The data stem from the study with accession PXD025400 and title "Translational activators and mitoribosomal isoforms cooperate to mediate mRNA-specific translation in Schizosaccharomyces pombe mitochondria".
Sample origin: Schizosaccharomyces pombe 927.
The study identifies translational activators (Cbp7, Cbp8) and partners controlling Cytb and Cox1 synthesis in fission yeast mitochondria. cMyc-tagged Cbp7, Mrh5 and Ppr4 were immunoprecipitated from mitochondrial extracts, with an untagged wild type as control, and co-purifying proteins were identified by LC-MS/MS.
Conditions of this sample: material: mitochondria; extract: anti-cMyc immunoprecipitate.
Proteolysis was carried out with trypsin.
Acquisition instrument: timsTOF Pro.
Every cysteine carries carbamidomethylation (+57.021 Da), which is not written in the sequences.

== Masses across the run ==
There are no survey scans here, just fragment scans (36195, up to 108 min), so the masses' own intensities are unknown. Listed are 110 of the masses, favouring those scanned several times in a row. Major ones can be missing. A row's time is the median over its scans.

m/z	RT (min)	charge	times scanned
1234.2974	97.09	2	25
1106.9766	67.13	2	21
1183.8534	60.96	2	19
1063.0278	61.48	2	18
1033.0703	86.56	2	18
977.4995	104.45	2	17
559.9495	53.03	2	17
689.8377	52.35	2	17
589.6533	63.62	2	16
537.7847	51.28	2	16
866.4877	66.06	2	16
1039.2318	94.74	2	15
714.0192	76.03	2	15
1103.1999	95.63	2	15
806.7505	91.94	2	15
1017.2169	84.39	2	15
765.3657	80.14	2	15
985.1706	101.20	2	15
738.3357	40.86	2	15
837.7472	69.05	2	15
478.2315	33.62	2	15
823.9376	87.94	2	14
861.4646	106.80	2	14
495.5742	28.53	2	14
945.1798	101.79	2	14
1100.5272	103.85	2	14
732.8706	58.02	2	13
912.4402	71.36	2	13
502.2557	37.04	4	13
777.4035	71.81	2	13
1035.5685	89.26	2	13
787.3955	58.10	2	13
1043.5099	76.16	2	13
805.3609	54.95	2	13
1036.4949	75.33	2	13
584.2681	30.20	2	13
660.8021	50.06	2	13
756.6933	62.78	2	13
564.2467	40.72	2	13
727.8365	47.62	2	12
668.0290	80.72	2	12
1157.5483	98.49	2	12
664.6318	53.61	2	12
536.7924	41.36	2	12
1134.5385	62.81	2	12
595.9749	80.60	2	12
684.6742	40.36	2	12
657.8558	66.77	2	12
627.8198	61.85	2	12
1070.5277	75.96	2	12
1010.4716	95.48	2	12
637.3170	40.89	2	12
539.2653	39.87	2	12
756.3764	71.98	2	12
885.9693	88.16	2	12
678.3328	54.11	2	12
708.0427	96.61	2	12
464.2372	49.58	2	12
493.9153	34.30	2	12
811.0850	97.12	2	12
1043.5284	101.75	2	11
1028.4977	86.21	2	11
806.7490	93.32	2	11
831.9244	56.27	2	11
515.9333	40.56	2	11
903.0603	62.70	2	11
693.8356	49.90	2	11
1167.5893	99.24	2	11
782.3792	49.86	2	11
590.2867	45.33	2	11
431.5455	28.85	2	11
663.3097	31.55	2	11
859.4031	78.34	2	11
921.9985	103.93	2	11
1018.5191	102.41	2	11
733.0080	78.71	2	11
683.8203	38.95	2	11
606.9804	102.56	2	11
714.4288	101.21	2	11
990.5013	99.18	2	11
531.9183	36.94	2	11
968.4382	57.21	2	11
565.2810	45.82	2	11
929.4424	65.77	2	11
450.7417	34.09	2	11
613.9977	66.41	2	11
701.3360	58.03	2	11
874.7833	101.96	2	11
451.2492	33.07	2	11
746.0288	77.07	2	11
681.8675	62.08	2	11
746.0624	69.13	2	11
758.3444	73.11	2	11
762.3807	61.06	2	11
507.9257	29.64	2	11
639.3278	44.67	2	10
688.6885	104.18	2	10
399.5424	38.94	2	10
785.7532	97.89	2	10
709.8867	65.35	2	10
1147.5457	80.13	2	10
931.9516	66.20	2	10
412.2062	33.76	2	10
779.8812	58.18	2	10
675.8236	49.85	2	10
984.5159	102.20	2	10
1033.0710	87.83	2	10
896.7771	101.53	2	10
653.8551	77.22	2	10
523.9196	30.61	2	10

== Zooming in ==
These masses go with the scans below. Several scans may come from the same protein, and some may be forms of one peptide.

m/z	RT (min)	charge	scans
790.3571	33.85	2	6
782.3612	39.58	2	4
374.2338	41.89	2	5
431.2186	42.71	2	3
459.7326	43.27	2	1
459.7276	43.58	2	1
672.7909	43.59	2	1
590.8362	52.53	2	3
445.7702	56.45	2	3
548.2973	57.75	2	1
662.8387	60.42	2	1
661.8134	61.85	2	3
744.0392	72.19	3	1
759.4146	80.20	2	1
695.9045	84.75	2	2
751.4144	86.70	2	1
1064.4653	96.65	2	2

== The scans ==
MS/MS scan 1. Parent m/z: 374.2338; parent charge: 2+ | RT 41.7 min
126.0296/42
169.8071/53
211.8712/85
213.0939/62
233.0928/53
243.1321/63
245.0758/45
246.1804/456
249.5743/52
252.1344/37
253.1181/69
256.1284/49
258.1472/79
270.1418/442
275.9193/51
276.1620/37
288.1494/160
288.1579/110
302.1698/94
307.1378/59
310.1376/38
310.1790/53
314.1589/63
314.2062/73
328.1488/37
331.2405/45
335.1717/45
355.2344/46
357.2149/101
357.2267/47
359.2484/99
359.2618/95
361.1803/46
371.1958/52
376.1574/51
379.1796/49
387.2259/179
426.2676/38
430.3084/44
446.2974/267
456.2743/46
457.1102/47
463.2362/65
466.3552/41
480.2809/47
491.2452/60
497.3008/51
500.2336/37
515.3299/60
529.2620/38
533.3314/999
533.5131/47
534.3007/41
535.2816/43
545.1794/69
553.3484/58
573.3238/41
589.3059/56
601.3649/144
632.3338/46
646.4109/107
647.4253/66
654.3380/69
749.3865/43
Sequence: TISSLVK (confidence 99%)
Source protein: UPF0591 membrane protein C15E1.02c (SPAC15E1.02c, Q9UTI9)
Assigned peaks:
* 246.1804 = y2
* 359.2618 = y3
* 446.2974 = y4
* 533.3314 = y5
* 646.4109 = y6
* 302.1698 = b3
* 601.3649 = b6
* 371.1958 = b4-H2O

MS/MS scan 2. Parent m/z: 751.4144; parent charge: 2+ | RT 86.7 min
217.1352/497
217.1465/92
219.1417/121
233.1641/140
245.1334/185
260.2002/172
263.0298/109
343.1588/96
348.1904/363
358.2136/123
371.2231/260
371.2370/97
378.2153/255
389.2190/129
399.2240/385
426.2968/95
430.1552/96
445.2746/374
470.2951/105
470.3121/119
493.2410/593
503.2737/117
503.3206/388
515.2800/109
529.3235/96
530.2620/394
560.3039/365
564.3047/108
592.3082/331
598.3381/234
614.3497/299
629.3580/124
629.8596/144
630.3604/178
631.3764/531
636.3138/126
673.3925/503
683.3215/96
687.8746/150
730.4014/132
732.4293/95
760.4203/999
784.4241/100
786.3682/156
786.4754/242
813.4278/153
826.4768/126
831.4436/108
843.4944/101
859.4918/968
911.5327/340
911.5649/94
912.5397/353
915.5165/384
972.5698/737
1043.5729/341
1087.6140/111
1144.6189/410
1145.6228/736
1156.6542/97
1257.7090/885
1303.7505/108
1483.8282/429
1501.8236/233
Sequence: MILGDLVEQGSVLK (confidence 99%)
Source protein: Protein transport protein bos1 (bos1, Q9P7G5)
Assigned peaks:
* 260.2002 = y2
* 503.3206 = y5
* 631.3764 = y6
* 760.4203 = y7
* 859.4918 = y8
* 972.5698 = y9
* 1087.6140 = y10
* 1144.6189 = y11
* 1257.7090 = y12
* 629.3580 = y12 2+
* 245.1334 = b2
* 358.2136 = b3
* 530.2620 = b5
* 614.3497 = y6-NH3
* 564.3047 = y11-NH3 2+
* 217.1352 = a2
* 399.2240 = ILGD internal
* 629.8596 = y12 2+ iso1
* 630.3604 = y12 2+ iso2

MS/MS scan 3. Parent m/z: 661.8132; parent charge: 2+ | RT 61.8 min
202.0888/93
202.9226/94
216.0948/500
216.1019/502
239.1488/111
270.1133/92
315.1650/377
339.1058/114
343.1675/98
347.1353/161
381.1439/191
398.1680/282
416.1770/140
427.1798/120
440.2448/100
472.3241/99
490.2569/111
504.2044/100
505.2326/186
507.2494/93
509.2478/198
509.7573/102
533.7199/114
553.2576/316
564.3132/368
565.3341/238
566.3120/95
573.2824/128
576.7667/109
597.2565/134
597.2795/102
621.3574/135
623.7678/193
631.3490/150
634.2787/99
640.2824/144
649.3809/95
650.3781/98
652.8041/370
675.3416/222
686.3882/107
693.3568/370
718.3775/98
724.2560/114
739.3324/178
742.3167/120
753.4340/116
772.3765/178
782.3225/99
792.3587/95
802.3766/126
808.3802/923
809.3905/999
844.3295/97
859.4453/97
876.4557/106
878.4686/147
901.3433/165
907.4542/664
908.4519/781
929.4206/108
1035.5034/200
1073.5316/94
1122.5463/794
Sequence: AESQVDEFLER (confidence 99%)
Source protein: Protein transport protein bos1 (bos1, Q9P7G5)
Assigned peaks:
* 564.3132 = y4
* 693.3568 = y5
* 808.3802 = y6
* 907.4542 = y7
* 1035.5034 = y8
* 1122.5463 = y9
* 416.1770 = b4
* 675.3416 = y5-H2O
* 509.2478 = y8-H2O 2+
* 553.2576 = y9-NH3 2+
* 270.1133 = b3-H2O
* 398.1680 = b4-H2O
* 652.8041 = p-H2O 2+
* 315.1650 = SQV internal
* 505.2326 = DEFL internal

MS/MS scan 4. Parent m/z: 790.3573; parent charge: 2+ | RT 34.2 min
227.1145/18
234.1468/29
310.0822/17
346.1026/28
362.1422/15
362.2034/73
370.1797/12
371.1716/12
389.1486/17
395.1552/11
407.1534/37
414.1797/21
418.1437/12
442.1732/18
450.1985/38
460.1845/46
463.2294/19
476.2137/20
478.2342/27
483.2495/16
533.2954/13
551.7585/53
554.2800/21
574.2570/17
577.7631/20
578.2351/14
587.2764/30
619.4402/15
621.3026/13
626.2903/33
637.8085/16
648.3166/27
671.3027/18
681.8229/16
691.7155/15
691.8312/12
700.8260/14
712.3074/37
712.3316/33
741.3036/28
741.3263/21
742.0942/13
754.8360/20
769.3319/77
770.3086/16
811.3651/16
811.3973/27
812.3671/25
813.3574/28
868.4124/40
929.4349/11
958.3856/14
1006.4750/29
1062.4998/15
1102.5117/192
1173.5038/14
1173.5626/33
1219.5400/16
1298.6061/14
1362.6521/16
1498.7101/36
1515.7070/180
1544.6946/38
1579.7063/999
Sequence: AM[Oxidation]STAPHVEYDAGSK (confidence 99%)
Source protein: UPF0591 membrane protein C15E1.02c (SPAC15E1.02c, Q9UTI9)
Assigned peaks:
* 234.1468 = y2
* 362.2034 = y4
* 769.3319 = y7
* 868.4124 = y8
* 1102.5117 = y10
* 551.7585 = y10 2+
* 1173.5626 = y11
* 587.2764 = y11 2+
* 637.8085 = y12 2+
* 754.8360 = y14 2+
* 407.1534 = b4
* 712.3074 = b7
* 811.3651 = b8
* 389.1486 = b4-H2O
* 460.1845 = b5-H2O
* 1579.7063 = p
* 463.2294 = PHVE internal
* 626.2903 = PHVEY internal

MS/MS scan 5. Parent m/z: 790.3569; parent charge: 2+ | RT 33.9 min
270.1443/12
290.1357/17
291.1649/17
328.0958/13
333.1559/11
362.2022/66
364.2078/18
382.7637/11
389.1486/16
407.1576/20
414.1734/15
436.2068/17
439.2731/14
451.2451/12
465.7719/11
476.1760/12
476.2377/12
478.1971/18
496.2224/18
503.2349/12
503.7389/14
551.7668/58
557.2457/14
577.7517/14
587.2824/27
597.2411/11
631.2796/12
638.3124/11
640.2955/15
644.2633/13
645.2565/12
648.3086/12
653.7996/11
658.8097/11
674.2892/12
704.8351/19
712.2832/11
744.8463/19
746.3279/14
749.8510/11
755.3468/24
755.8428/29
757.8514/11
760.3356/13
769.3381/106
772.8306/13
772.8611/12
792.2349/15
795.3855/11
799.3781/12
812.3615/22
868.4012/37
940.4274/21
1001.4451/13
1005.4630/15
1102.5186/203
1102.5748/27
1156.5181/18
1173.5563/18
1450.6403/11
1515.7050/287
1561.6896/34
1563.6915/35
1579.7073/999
Same precursor as scan 4 and at about the same time. The peaks in common include scan 4's b4, y4, y7, y8, y10, y10 2+, y11 and y11 2+.
Sequence: AM[Oxidation]STAPHVEYDAGSK (confidence 99%)
Source protein: UPF0591 membrane protein C15E1.02c (SPAC15E1.02c, Q9UTI9)
Assigned peaks:
* 291.1649 = y3
* 362.2022 = y4
* 640.2955 = y6
* 769.3381 = y7
* 868.4012 = y8
* 1005.4630 = y9
* 503.2349 = y9 2+
* 1102.5186 = y10
* 551.7668 = y10 2+
* 1173.5563 = y11
* 587.2824 = y11 2+
* 407.1576 = b4
* 478.1971 = b5
* 940.4274 = b9
* 1156.5181 = y11-NH3
* 746.3279 = y14-NH3 2+
* 389.1486 = b4-H2O
* 557.2457 = b6-H2O
* 648.3086 = b7-CH4SO
* 1579.7073 = p
* 270.1443 = TAP internal
* 503.7389 = y9 2+ iso1

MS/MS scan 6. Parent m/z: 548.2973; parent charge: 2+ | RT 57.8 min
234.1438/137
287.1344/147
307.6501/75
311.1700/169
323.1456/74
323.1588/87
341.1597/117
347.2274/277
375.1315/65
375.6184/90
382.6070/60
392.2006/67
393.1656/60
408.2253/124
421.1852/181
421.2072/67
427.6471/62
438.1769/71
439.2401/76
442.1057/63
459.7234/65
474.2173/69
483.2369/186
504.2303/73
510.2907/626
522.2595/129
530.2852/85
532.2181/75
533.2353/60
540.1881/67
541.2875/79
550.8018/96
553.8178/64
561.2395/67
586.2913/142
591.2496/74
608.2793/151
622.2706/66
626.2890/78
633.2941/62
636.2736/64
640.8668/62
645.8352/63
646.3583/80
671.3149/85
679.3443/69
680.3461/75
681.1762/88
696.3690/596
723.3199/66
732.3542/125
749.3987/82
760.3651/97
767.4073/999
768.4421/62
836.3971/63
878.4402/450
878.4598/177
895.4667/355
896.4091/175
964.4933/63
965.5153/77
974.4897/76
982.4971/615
Sequence: LSQAWYISK (confidence 99%)
Source protein: Inositol phosphosphingolipids phospholipase C (css1, O74369)
Assigned peaks:
* 234.1438 = y2
* 347.2274 = y3
* 510.2907 = y4
* 696.3690 = y5
* 767.4073 = y6
* 895.4667 = y7
* 982.4971 = y8
* 586.2913 = b5
* 679.3443 = y5-NH3
* 749.3987 = y6-H2O
* 878.4402 = y7-NH3
* 964.4933 = y8-H2O
* 483.2369 = y8-NH3 2+
* 311.1700 = b3-H2O
* 287.1344 = SQA internal
* 421.1852 = AWY internal

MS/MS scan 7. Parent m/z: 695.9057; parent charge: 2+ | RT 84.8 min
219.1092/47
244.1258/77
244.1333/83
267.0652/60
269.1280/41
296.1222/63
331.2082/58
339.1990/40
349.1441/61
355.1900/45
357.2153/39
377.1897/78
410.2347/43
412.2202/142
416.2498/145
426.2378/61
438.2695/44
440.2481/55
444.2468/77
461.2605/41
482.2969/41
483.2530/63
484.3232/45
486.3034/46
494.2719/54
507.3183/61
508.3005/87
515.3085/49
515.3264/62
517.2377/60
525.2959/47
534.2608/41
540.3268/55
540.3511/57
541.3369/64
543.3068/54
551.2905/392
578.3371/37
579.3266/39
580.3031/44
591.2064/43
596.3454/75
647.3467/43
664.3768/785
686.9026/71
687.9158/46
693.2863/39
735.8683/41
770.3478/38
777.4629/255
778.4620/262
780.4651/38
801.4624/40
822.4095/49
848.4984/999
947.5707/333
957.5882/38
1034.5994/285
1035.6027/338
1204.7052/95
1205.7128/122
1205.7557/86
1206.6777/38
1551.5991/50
Sequence: SVGLSVALIGYGVR (confidence 99%)
Source protein: UPF0591 membrane protein C15E1.02c (SPAC15E1.02c, Q9UTI9)
Assigned peaks:
* 331.2082 = y3
* 494.2719 = y4
* 551.2905 = y5
* 664.3768 = y6
* 777.4629 = y7
* 848.4984 = y8
* 947.5707 = y9
* 1034.5994 = y10
* 1204.7052 = y12
* 244.1258 = b3
* 357.2153 = b4
* 444.2468 = b5
* 543.3068 = b6
* 534.2608 = y5-NH3
* 647.3467 = y6-NH3
* 339.1990 = b4-H2O
* 426.2378 = b5-H2O
* 525.2959 = b6-H2O
* 596.3454 = b7-H2O
* 416.2498 = a5
* 686.9026 = p-H2O 2+
* 1035.6027 = y10 iso1
* 1205.7128 = y12 iso1

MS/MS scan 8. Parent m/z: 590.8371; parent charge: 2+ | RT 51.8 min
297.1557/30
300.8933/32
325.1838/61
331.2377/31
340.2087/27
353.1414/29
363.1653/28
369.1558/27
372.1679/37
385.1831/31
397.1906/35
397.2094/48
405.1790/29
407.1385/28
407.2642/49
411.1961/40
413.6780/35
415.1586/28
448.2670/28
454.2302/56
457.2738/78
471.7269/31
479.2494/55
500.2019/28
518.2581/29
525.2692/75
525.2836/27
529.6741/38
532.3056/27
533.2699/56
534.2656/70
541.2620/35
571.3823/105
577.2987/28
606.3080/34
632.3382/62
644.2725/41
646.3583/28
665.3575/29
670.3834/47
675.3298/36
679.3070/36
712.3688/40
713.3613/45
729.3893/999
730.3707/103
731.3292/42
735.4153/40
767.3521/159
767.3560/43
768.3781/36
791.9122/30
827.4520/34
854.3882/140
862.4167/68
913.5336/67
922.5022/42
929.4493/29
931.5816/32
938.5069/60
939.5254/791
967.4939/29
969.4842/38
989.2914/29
Sequence: LQPIPVQETR (confidence 90%)
Source protein: Inositol phosphosphingolipids phospholipase C (css1, O74369)
Assigned peaks:
* 533.2699 = y4
* 632.3382 = y5
* 729.3893 = y6
* 939.5254 = y8
* 712.3688 = y6-NH3
* 922.5022 = y8-NH3
* 525.2836 = y9-H2O 2+
* 532.3056 = b5-NH3
* 407.2642 = PIPV internal
* 454.2302 = PVQE internal
Probable second peptide in the scan: VLLSPEGSSYK, charge 2, m/z 590.31; its peaks: y3 397.2094, y5 541.2620, y7 767.3560, y8 854.3882

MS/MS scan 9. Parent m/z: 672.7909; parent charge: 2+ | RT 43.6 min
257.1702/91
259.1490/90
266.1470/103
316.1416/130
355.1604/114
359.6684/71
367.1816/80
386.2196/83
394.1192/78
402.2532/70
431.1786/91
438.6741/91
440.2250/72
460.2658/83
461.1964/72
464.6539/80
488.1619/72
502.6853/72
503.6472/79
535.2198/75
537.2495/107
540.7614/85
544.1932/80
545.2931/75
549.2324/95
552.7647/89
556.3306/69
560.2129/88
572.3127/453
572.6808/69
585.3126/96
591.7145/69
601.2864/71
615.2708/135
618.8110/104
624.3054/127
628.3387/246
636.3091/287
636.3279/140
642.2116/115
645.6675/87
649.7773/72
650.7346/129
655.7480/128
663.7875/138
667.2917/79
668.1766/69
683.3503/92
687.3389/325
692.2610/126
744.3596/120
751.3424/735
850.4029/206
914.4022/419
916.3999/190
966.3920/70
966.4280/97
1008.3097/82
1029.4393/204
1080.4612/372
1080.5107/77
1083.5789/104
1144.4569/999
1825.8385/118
Sequence: SIDDYDSM[Oxidation]VQR (confidence 99%)
Source protein: Protein transport protein bos1 (bos1, Q9P7G5)
Assigned peaks:
* 402.2532 = y3
* 636.3091 = y5
* 751.3424 = y6
* 914.4022 = y7
* 1029.4393 = y8
* 1144.4569 = y9
* 431.1786 = b4
* 572.3127 = y5-CH4SO
* 687.3389 = y6-CH4SO
* 850.4029 = y7-CH4SO
* 1080.4612 = y9-CH4SO
* 663.7875 = p-H2O 2+

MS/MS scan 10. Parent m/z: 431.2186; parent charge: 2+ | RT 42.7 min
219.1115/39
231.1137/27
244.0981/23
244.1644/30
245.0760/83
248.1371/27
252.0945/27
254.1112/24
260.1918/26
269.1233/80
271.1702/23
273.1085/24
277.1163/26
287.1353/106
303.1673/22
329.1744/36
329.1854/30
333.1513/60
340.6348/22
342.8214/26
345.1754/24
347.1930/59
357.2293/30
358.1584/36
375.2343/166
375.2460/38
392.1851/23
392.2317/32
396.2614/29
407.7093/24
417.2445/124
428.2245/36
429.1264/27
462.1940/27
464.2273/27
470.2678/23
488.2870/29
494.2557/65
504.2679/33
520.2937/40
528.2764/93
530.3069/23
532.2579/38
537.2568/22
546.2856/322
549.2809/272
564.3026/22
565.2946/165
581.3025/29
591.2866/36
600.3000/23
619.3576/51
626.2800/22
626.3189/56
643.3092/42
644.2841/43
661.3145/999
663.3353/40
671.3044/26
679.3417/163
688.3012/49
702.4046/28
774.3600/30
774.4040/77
Sequence: SLDELER (confidence 80%); SIDELER (confidence 5%)
Source protein: Protein transport protein bos1 (bos1, Q9P7G5) (or a close relative)
Assigned peaks (top candidate):
* 417.2445 = y3
* 546.2856 = y4
* 661.3145 = y5
* 774.4040 = y6
* 287.1353 = y2-NH3
* 528.2764 = y4-H2O
* 643.3092 = y5-H2O
* 644.2841 = y5-NH3
* 245.0760 = DE internal
* 358.1584 = LDE internal

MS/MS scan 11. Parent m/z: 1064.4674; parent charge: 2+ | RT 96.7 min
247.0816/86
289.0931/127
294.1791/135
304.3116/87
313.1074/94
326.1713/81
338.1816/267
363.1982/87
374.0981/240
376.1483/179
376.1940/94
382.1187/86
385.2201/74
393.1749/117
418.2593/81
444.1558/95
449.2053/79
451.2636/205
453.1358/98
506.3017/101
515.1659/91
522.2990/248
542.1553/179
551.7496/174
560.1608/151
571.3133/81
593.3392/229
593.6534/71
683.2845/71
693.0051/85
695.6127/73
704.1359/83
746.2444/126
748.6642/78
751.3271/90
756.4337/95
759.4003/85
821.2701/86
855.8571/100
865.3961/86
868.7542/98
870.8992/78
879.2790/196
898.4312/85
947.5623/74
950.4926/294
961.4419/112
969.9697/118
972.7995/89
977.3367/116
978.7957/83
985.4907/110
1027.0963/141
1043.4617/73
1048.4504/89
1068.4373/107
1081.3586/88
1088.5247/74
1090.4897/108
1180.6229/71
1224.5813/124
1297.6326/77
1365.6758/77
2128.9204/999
Sequence: EM[Oxidation]DADWDAEVDELAAIYR (confidence 90%)
Source protein: Fe(2+)/Mn(2+) transporter pcl1 (pcl1, Q9P6J2)
Assigned peaks:
* 338.1816 = y2
* 451.2636 = y3
* 522.2990 = y4
* 593.3392 = y5
* 950.4926 = y8
* 879.2790 = b7
* 374.0981 = b3-H2O
* 560.1608 = b5-H2O
* 746.2444 = b6-H2O

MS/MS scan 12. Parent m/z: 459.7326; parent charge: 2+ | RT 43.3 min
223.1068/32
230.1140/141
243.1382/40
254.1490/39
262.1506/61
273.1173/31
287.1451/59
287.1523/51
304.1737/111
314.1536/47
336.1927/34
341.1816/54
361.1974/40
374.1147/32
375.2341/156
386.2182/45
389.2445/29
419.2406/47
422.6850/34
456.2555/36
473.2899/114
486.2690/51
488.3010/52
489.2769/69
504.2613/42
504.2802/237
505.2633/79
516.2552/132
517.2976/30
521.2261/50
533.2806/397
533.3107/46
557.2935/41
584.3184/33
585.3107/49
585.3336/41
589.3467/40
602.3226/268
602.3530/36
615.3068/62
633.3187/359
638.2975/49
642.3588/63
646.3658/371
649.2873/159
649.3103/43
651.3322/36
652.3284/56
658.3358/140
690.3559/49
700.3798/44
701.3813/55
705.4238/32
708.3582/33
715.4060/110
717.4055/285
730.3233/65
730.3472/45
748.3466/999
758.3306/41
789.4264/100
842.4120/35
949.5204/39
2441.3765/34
Sequence: GLDEELSR (confidence 98%)
Source protein: Fe(2+)/Mn(2+) transporter pcl1 (pcl1, Q9P6J2)
Assigned peaks:
* 262.1506 = y2
* 375.2341 = y3
* 504.2802 = y4
* 633.3187 = y5
* 748.3466 = y6
* 486.2690 = y4-H2O
* 615.3068 = y5-H2O

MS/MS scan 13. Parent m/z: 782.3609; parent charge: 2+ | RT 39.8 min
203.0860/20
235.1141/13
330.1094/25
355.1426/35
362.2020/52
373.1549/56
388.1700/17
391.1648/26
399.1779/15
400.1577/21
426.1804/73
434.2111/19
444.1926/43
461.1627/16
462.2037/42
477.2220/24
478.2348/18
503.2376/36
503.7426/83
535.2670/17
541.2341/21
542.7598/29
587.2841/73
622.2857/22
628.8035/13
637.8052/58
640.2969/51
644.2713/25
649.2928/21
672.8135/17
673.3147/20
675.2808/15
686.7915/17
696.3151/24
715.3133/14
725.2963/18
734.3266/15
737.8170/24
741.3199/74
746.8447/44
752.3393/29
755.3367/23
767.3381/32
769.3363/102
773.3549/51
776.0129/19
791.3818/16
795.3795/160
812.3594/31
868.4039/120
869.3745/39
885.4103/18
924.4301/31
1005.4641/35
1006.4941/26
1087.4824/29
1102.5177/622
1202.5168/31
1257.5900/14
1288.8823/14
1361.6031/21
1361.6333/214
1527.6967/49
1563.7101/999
Relative to scan 5, the neutral mass is about 15.99 Da lighter. Recurring here: that scan's y4, y6, y7, y8, y9, y9 2+, y10 and y11 2+. Shifted by that mass: scan 5's b4 to 391.1648, b5 to 462.2037, b9 to 924.4301.
Sequence: AMSTAPHVEYDAGSK (confidence 99%)
Source protein: UPF0591 membrane protein C15E1.02c (SPAC15E1.02c, Q9UTI9)
Assigned peaks:
* 362.2020 = y4
* 477.2220 = y5
* 640.2969 = y6
* 769.3363 = y7
* 868.4039 = y8
* 1005.4641 = y9
* 503.2376 = y9 2+
* 1102.5177 = y10
* 587.2841 = y11 2+
* 637.8052 = y12 2+
* 1361.6333 = y13
* 746.8447 = y14 2+
* 203.0860 = b2
* 391.1648 = b4
* 462.2037 = b5
* 696.3151 = b7
* 795.3795 = b8
* 924.4301 = b9
* 1087.4824 = b10
* 1202.5168 = b11
* 622.2857 = y6-H2O
* 542.7598 = y10-H2O 2+
* 1257.5900 = y12-NH3
* 628.8035 = y12-H2O 2+
* 672.8135 = y13-NH3 2+
* 373.1549 = b4-H2O
* 444.1926 = b5-H2O
* 541.2341 = b6-H2O
* 773.3549 = p-H2O 2+
* 1563.7101 = p
* 741.3199 = PHVEYD internal
* 673.3147 = y13-NH3 2+ iso1

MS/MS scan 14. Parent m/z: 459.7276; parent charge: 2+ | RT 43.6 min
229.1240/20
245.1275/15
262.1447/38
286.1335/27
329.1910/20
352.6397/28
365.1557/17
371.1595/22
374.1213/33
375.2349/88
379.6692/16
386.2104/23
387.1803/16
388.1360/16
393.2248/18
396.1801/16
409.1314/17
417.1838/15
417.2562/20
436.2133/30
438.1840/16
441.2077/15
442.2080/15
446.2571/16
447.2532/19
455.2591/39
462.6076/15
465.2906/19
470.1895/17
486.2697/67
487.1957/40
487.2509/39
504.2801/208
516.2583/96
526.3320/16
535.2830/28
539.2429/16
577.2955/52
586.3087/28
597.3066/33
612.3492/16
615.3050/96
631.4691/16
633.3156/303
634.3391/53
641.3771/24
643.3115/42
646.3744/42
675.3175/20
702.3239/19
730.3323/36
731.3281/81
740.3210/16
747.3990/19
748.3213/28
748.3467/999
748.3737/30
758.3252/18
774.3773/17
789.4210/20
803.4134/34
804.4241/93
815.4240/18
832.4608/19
Same precursor as scan 12 and at about the same time. Shared peaks include scan 12's y3, y4, y5 and y6.
Sequence: GLDEELSR (confidence 90%)
Source protein: Fe(2+)/Mn(2+) transporter pcl1 (pcl1, Q9P6J2)
Assigned peaks:
* 375.2349 = y3
* 504.2801 = y4
* 633.3156 = y5
* 748.3467 = y6
* 245.1275 = y2-NH3
* 486.2697 = y4-H2O
* 487.2509 = y4-NH3
* 615.3050 = y5-H2O
* 730.3323 = y6-H2O
* 731.3281 = y6-NH3
* 374.1213 = DEE internal

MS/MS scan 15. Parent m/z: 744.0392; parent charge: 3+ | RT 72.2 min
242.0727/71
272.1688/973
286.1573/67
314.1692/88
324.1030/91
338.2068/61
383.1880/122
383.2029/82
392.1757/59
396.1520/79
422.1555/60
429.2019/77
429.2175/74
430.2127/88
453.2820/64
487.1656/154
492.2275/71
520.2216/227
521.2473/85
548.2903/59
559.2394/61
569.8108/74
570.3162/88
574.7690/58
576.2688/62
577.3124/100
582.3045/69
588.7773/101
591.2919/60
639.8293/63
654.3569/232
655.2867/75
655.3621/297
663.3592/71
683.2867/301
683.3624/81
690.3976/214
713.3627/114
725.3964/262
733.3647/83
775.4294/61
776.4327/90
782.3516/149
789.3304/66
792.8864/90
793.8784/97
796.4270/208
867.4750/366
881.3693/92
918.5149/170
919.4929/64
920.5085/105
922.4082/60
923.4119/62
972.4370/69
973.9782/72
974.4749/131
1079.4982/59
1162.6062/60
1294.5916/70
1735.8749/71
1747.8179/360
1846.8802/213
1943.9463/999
Sequence: none found

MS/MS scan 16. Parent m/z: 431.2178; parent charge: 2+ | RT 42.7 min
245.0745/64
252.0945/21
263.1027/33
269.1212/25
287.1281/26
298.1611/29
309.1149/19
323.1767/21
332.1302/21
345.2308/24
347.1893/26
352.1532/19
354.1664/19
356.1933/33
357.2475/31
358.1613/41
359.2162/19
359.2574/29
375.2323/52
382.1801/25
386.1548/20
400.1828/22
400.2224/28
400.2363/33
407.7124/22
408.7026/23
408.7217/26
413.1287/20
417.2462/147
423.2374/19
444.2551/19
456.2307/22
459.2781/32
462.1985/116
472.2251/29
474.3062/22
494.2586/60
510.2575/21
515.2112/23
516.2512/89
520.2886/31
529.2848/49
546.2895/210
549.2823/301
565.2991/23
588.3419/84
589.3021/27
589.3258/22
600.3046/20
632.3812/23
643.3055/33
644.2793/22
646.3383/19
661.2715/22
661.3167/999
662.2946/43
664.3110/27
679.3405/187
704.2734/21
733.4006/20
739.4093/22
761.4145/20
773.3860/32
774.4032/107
Sequence: SLDELER (confidence 80%); SIDELER (confidence 5%)
Source protein: Protein transport protein bos1 (bos1, Q9P7G5) (or a close relative)
Assigned peaks (top candidate):
* 417.2462 = y3
* 546.2895 = y4
* 661.3167 = y5
* 774.4032 = y6
* 400.2224 = y3-NH3
* 643.3055 = y5-H2O
* 644.2793 = y5-NH3
* 245.0745 = DE internal
* 358.1613 = LDE internal

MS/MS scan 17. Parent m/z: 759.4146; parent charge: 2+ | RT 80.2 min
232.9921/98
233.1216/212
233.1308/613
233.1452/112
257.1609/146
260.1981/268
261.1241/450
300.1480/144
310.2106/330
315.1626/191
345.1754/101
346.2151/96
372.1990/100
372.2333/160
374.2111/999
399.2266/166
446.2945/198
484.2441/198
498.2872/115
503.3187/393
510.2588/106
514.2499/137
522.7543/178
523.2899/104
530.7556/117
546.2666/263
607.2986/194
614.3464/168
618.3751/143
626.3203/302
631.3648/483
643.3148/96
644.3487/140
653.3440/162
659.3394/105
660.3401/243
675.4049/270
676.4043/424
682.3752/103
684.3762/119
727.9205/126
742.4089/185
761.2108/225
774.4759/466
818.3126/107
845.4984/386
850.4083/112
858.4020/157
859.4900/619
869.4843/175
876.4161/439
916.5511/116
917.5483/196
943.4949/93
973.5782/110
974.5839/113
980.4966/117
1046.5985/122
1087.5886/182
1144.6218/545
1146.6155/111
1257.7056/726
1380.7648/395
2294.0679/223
Against scan 2, this peptide measures about 16.00 Da heavier. Shared peaks include scan 2's y2, y5, y6, y8, y11 and y12. Shifted by that mass: scan 2's b3 to 374.2111, b5 to 546.2666.
Sequence: M[Oxidation]ILGDLVEQGSVLK (confidence 99%)
Source protein: Protein transport protein bos1 (bos1, Q9P7G5)
Assigned peaks:
* 260.1981 = y2
* 446.2945 = y4
* 503.3187 = y5
* 631.3648 = y6
* 859.4900 = y8
* 1087.5886 = y10
* 1144.6218 = y11
* 1257.7056 = y12
* 261.1241 = b2
* 374.2111 = b3
* 546.2666 = b5
* 659.3394 = b6
* 614.3464 = y6-NH3
* 742.4089 = y7-H2O
* 372.1990 = y7-NH3 2+
* 310.2106 = b3-CH4SO
* 233.1308 = a2
* 346.2151 = a3
* 399.2266 = ILGD internal

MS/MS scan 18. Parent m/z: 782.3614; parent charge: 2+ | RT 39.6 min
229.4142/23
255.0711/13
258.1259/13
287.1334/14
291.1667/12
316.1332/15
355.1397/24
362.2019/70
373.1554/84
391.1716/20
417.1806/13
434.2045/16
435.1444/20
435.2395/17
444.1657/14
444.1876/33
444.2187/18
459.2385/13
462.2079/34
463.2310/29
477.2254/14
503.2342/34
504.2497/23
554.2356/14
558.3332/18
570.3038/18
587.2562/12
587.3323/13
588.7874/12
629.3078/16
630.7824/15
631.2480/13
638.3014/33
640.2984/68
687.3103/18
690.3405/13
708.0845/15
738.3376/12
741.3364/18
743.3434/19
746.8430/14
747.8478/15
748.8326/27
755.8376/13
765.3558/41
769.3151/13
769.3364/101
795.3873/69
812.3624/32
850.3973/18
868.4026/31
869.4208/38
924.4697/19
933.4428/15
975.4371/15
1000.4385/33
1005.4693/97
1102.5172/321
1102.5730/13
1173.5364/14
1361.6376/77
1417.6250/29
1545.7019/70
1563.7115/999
The same precursor as scan 13 and at about the same time. The peaks in common include that scan's y6, y7, y8, y9, y9 2+, y10, y13 and y14 2+.
Sequence: AMSTAPHVEYDAGSK (confidence 99%)
Source protein: UPF0591 membrane protein C15E1.02c (SPAC15E1.02c, Q9UTI9)
Assigned peaks:
* 291.1667 = y3
* 362.2019 = y4
* 477.2254 = y5
* 640.2984 = y6
* 769.3364 = y7
* 868.4026 = y8
* 1005.4693 = y9
* 503.2342 = y9 2+
* 1102.5172 = y10
* 1173.5364 = y11
* 1361.6376 = y13
* 746.8430 = y14 2+
* 391.1716 = b4
* 462.2079 = b5
* 795.3873 = b8
* 1417.6250 = b14
* 850.3973 = y8-H2O
* 738.3376 = y14-NH3 2+
* 373.1554 = b4-H2O
* 444.1876 = b5-H2O
* 434.2045 = a5
* 1563.7115 = p
* 463.2310 = PHVE internal

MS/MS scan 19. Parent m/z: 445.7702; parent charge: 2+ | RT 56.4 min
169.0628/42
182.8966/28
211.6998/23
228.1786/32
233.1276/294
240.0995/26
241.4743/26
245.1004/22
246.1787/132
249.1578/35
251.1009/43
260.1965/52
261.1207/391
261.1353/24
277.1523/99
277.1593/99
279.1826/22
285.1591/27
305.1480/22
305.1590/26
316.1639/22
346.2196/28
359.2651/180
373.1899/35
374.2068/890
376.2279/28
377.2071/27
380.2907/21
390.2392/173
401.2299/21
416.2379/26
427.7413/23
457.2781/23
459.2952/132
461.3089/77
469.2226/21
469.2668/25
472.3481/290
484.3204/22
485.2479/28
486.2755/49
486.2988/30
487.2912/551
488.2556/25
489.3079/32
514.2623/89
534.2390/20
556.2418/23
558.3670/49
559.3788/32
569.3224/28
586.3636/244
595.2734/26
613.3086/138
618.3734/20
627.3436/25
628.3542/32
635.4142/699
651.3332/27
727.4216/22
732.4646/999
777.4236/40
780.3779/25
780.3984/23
Sequence: GTPYILVK (confidence 99%)
Source protein: UPF0591 membrane protein C15E1.02c (SPAC15E1.02c, Q9UTI9)
Assigned peaks:
* 246.1787 = y2
* 359.2651 = y3
* 472.3481 = y4
* 635.4142 = y5
* 732.4646 = y6
* 514.2623 = b5-H2O
* 627.3436 = b6-H2O
* 374.2068 = PYI internal
* 390.2392 = YIL internal
* 487.2912 = PYIL internal
* 489.3079 = YILV internal
* 586.3636 = PYILV internal

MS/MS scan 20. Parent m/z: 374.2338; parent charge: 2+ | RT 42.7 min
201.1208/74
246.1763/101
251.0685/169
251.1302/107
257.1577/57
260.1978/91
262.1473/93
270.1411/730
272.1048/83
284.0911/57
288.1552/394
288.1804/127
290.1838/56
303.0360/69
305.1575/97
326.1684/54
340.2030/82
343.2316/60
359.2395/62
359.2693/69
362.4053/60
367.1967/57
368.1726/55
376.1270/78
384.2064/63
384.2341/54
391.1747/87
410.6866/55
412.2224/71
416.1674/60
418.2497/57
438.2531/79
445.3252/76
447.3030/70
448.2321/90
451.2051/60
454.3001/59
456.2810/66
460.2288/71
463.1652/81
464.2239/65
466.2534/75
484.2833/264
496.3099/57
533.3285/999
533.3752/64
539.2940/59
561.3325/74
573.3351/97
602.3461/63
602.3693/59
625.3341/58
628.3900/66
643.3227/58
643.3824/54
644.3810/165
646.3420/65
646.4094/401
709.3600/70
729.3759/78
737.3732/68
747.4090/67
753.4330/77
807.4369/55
The same precursor as scan 1. Recurring here: that scan's y2, y3, y5 and y6.
Sequence: TISSLVK (confidence 90%)
Source protein: UPF0591 membrane protein C15E1.02c (SPAC15E1.02c, Q9UTI9)
Assigned peaks:
* 246.1763 = y2
* 359.2693 = y3
* 533.3285 = y5
* 646.4094 = y6
* 484.2833 = b5-H2O
* 288.1552 = ISS internal

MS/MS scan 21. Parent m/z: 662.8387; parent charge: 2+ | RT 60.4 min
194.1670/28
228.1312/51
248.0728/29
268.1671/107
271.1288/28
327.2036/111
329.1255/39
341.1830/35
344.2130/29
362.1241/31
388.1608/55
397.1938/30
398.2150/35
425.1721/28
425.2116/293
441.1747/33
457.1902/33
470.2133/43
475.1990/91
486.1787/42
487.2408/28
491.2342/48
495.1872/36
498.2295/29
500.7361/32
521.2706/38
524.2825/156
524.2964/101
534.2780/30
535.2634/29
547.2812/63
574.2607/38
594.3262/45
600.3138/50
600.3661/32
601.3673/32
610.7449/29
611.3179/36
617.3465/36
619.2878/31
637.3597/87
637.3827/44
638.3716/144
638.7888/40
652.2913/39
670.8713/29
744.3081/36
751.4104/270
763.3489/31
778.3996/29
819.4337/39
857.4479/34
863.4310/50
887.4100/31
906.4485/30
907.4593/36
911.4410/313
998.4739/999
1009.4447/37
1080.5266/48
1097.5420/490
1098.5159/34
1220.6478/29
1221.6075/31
Sequence: NLVSCNLVYSR (confidence 99%)
Source protein: Inositol phosphosphingolipids phospholipase C (css1, O74369)
Assigned peaks:
* 425.2116 = y3
* 524.2825 = y4
* 637.3597 = y5
* 751.4104 = y6
* 911.4410 = y7
* 998.4739 = y8
* 1097.5420 = y9
* 228.1312 = b2
* 327.2036 = b3
* 574.2607 = b5
* 1080.5266 = y9-NH3
* 475.1990 = SCNL internal

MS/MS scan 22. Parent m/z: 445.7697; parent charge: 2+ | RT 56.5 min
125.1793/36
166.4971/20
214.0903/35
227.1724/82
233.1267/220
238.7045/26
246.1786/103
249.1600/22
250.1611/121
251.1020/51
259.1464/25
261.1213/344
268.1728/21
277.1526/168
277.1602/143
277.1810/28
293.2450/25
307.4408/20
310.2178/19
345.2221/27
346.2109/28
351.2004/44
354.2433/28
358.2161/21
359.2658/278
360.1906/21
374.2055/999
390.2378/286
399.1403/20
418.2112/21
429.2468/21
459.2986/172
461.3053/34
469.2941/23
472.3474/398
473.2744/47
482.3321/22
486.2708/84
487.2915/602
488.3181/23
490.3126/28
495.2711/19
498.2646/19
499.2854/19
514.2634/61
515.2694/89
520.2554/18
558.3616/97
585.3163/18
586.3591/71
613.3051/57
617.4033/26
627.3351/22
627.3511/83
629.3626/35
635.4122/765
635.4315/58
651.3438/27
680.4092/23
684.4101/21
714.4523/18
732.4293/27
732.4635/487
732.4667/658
Same precursor as scan 19 and at about the same time. The peaks in common include scan 19's y2, y3, y4, y5 and y6.
Sequence: GTPYILVK (confidence 99%)
Source protein: UPF0591 membrane protein C15E1.02c (SPAC15E1.02c, Q9UTI9)
Assigned peaks:
* 246.1786 = y2
* 359.2658 = y3
* 472.3474 = y4
* 635.4122 = y5
* 732.4667 = y6
* 358.2161 = y6-NH3 2+
* 514.2634 = b5-H2O
* 627.3511 = b6-H2O
* 374.2055 = PYI internal
* 390.2378 = YIL internal
* 487.2915 = PYIL internal
* 586.3591 = PYILV internal

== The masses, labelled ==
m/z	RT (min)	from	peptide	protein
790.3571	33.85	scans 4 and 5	AM[Oxidation]STAPHVEYDAGSK	SPAC15E1.02c
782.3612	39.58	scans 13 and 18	AMSTAPHVEYDAGSK	SPAC15E1.02c
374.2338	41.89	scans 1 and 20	TISSLVK	SPAC15E1.02c
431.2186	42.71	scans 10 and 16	SLDELER (I or L uncertain)	bos1 (or a close relative)
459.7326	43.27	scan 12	GLDEELSR	pcl1
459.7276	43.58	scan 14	GLDEELSR	pcl1
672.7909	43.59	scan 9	SIDDYDSM[Oxidation]VQR	bos1
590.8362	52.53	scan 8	LQPIPVQETR	css1
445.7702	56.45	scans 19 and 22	GTPYILVK	SPAC15E1.02c
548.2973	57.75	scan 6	LSQAWYISK	css1
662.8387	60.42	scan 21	NLVSCNLVYSR	css1
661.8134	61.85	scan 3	AESQVDEFLER	bos1
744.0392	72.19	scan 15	no label	-
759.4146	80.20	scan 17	M[Oxidation]ILGDLVEQGSVLK	bos1
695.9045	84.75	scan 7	SVGLSVALIGYGVR	SPAC15E1.02c
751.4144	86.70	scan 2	MILGDLVEQGSVLK	bos1
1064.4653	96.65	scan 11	EM[Oxidation]DADWDAEVDELAAIYR	pcl1

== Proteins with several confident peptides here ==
- Scans 1, 4, 5, 7, 13, 18, 19, 20 and 22: 4 peptides of UPF0591 membrane protein C15E1.02c (SPAC15E1.02c, Q9UTI9). These scans cover residues 41-55 and 118-146 of its 148 residues.
- Scans 2, 3, 9, 10, 16 and 17: 4 peptides of Protein transport protein bos1 (bos1, Q9P7G5). These scans cover residues 19-25, 53-63, 156-166 and 169-182 of its 235 residues. 1 of the peptides could also come from a close relative.
- Scans 6, 8 and 21: 3 peptides of Inositol phosphosphingolipids phospholipase C (css1, O74369). These scans cover residues 61-71, 154-162 and 300-309 of its 424 residues.
- Scans 11, 12 and 14: 2 peptides of Fe(2+)/Mn(2+) transporter pcl1 (pcl1, Q9P6J2). These scans cover residues 92-109 and 112-119 of its 242 residues.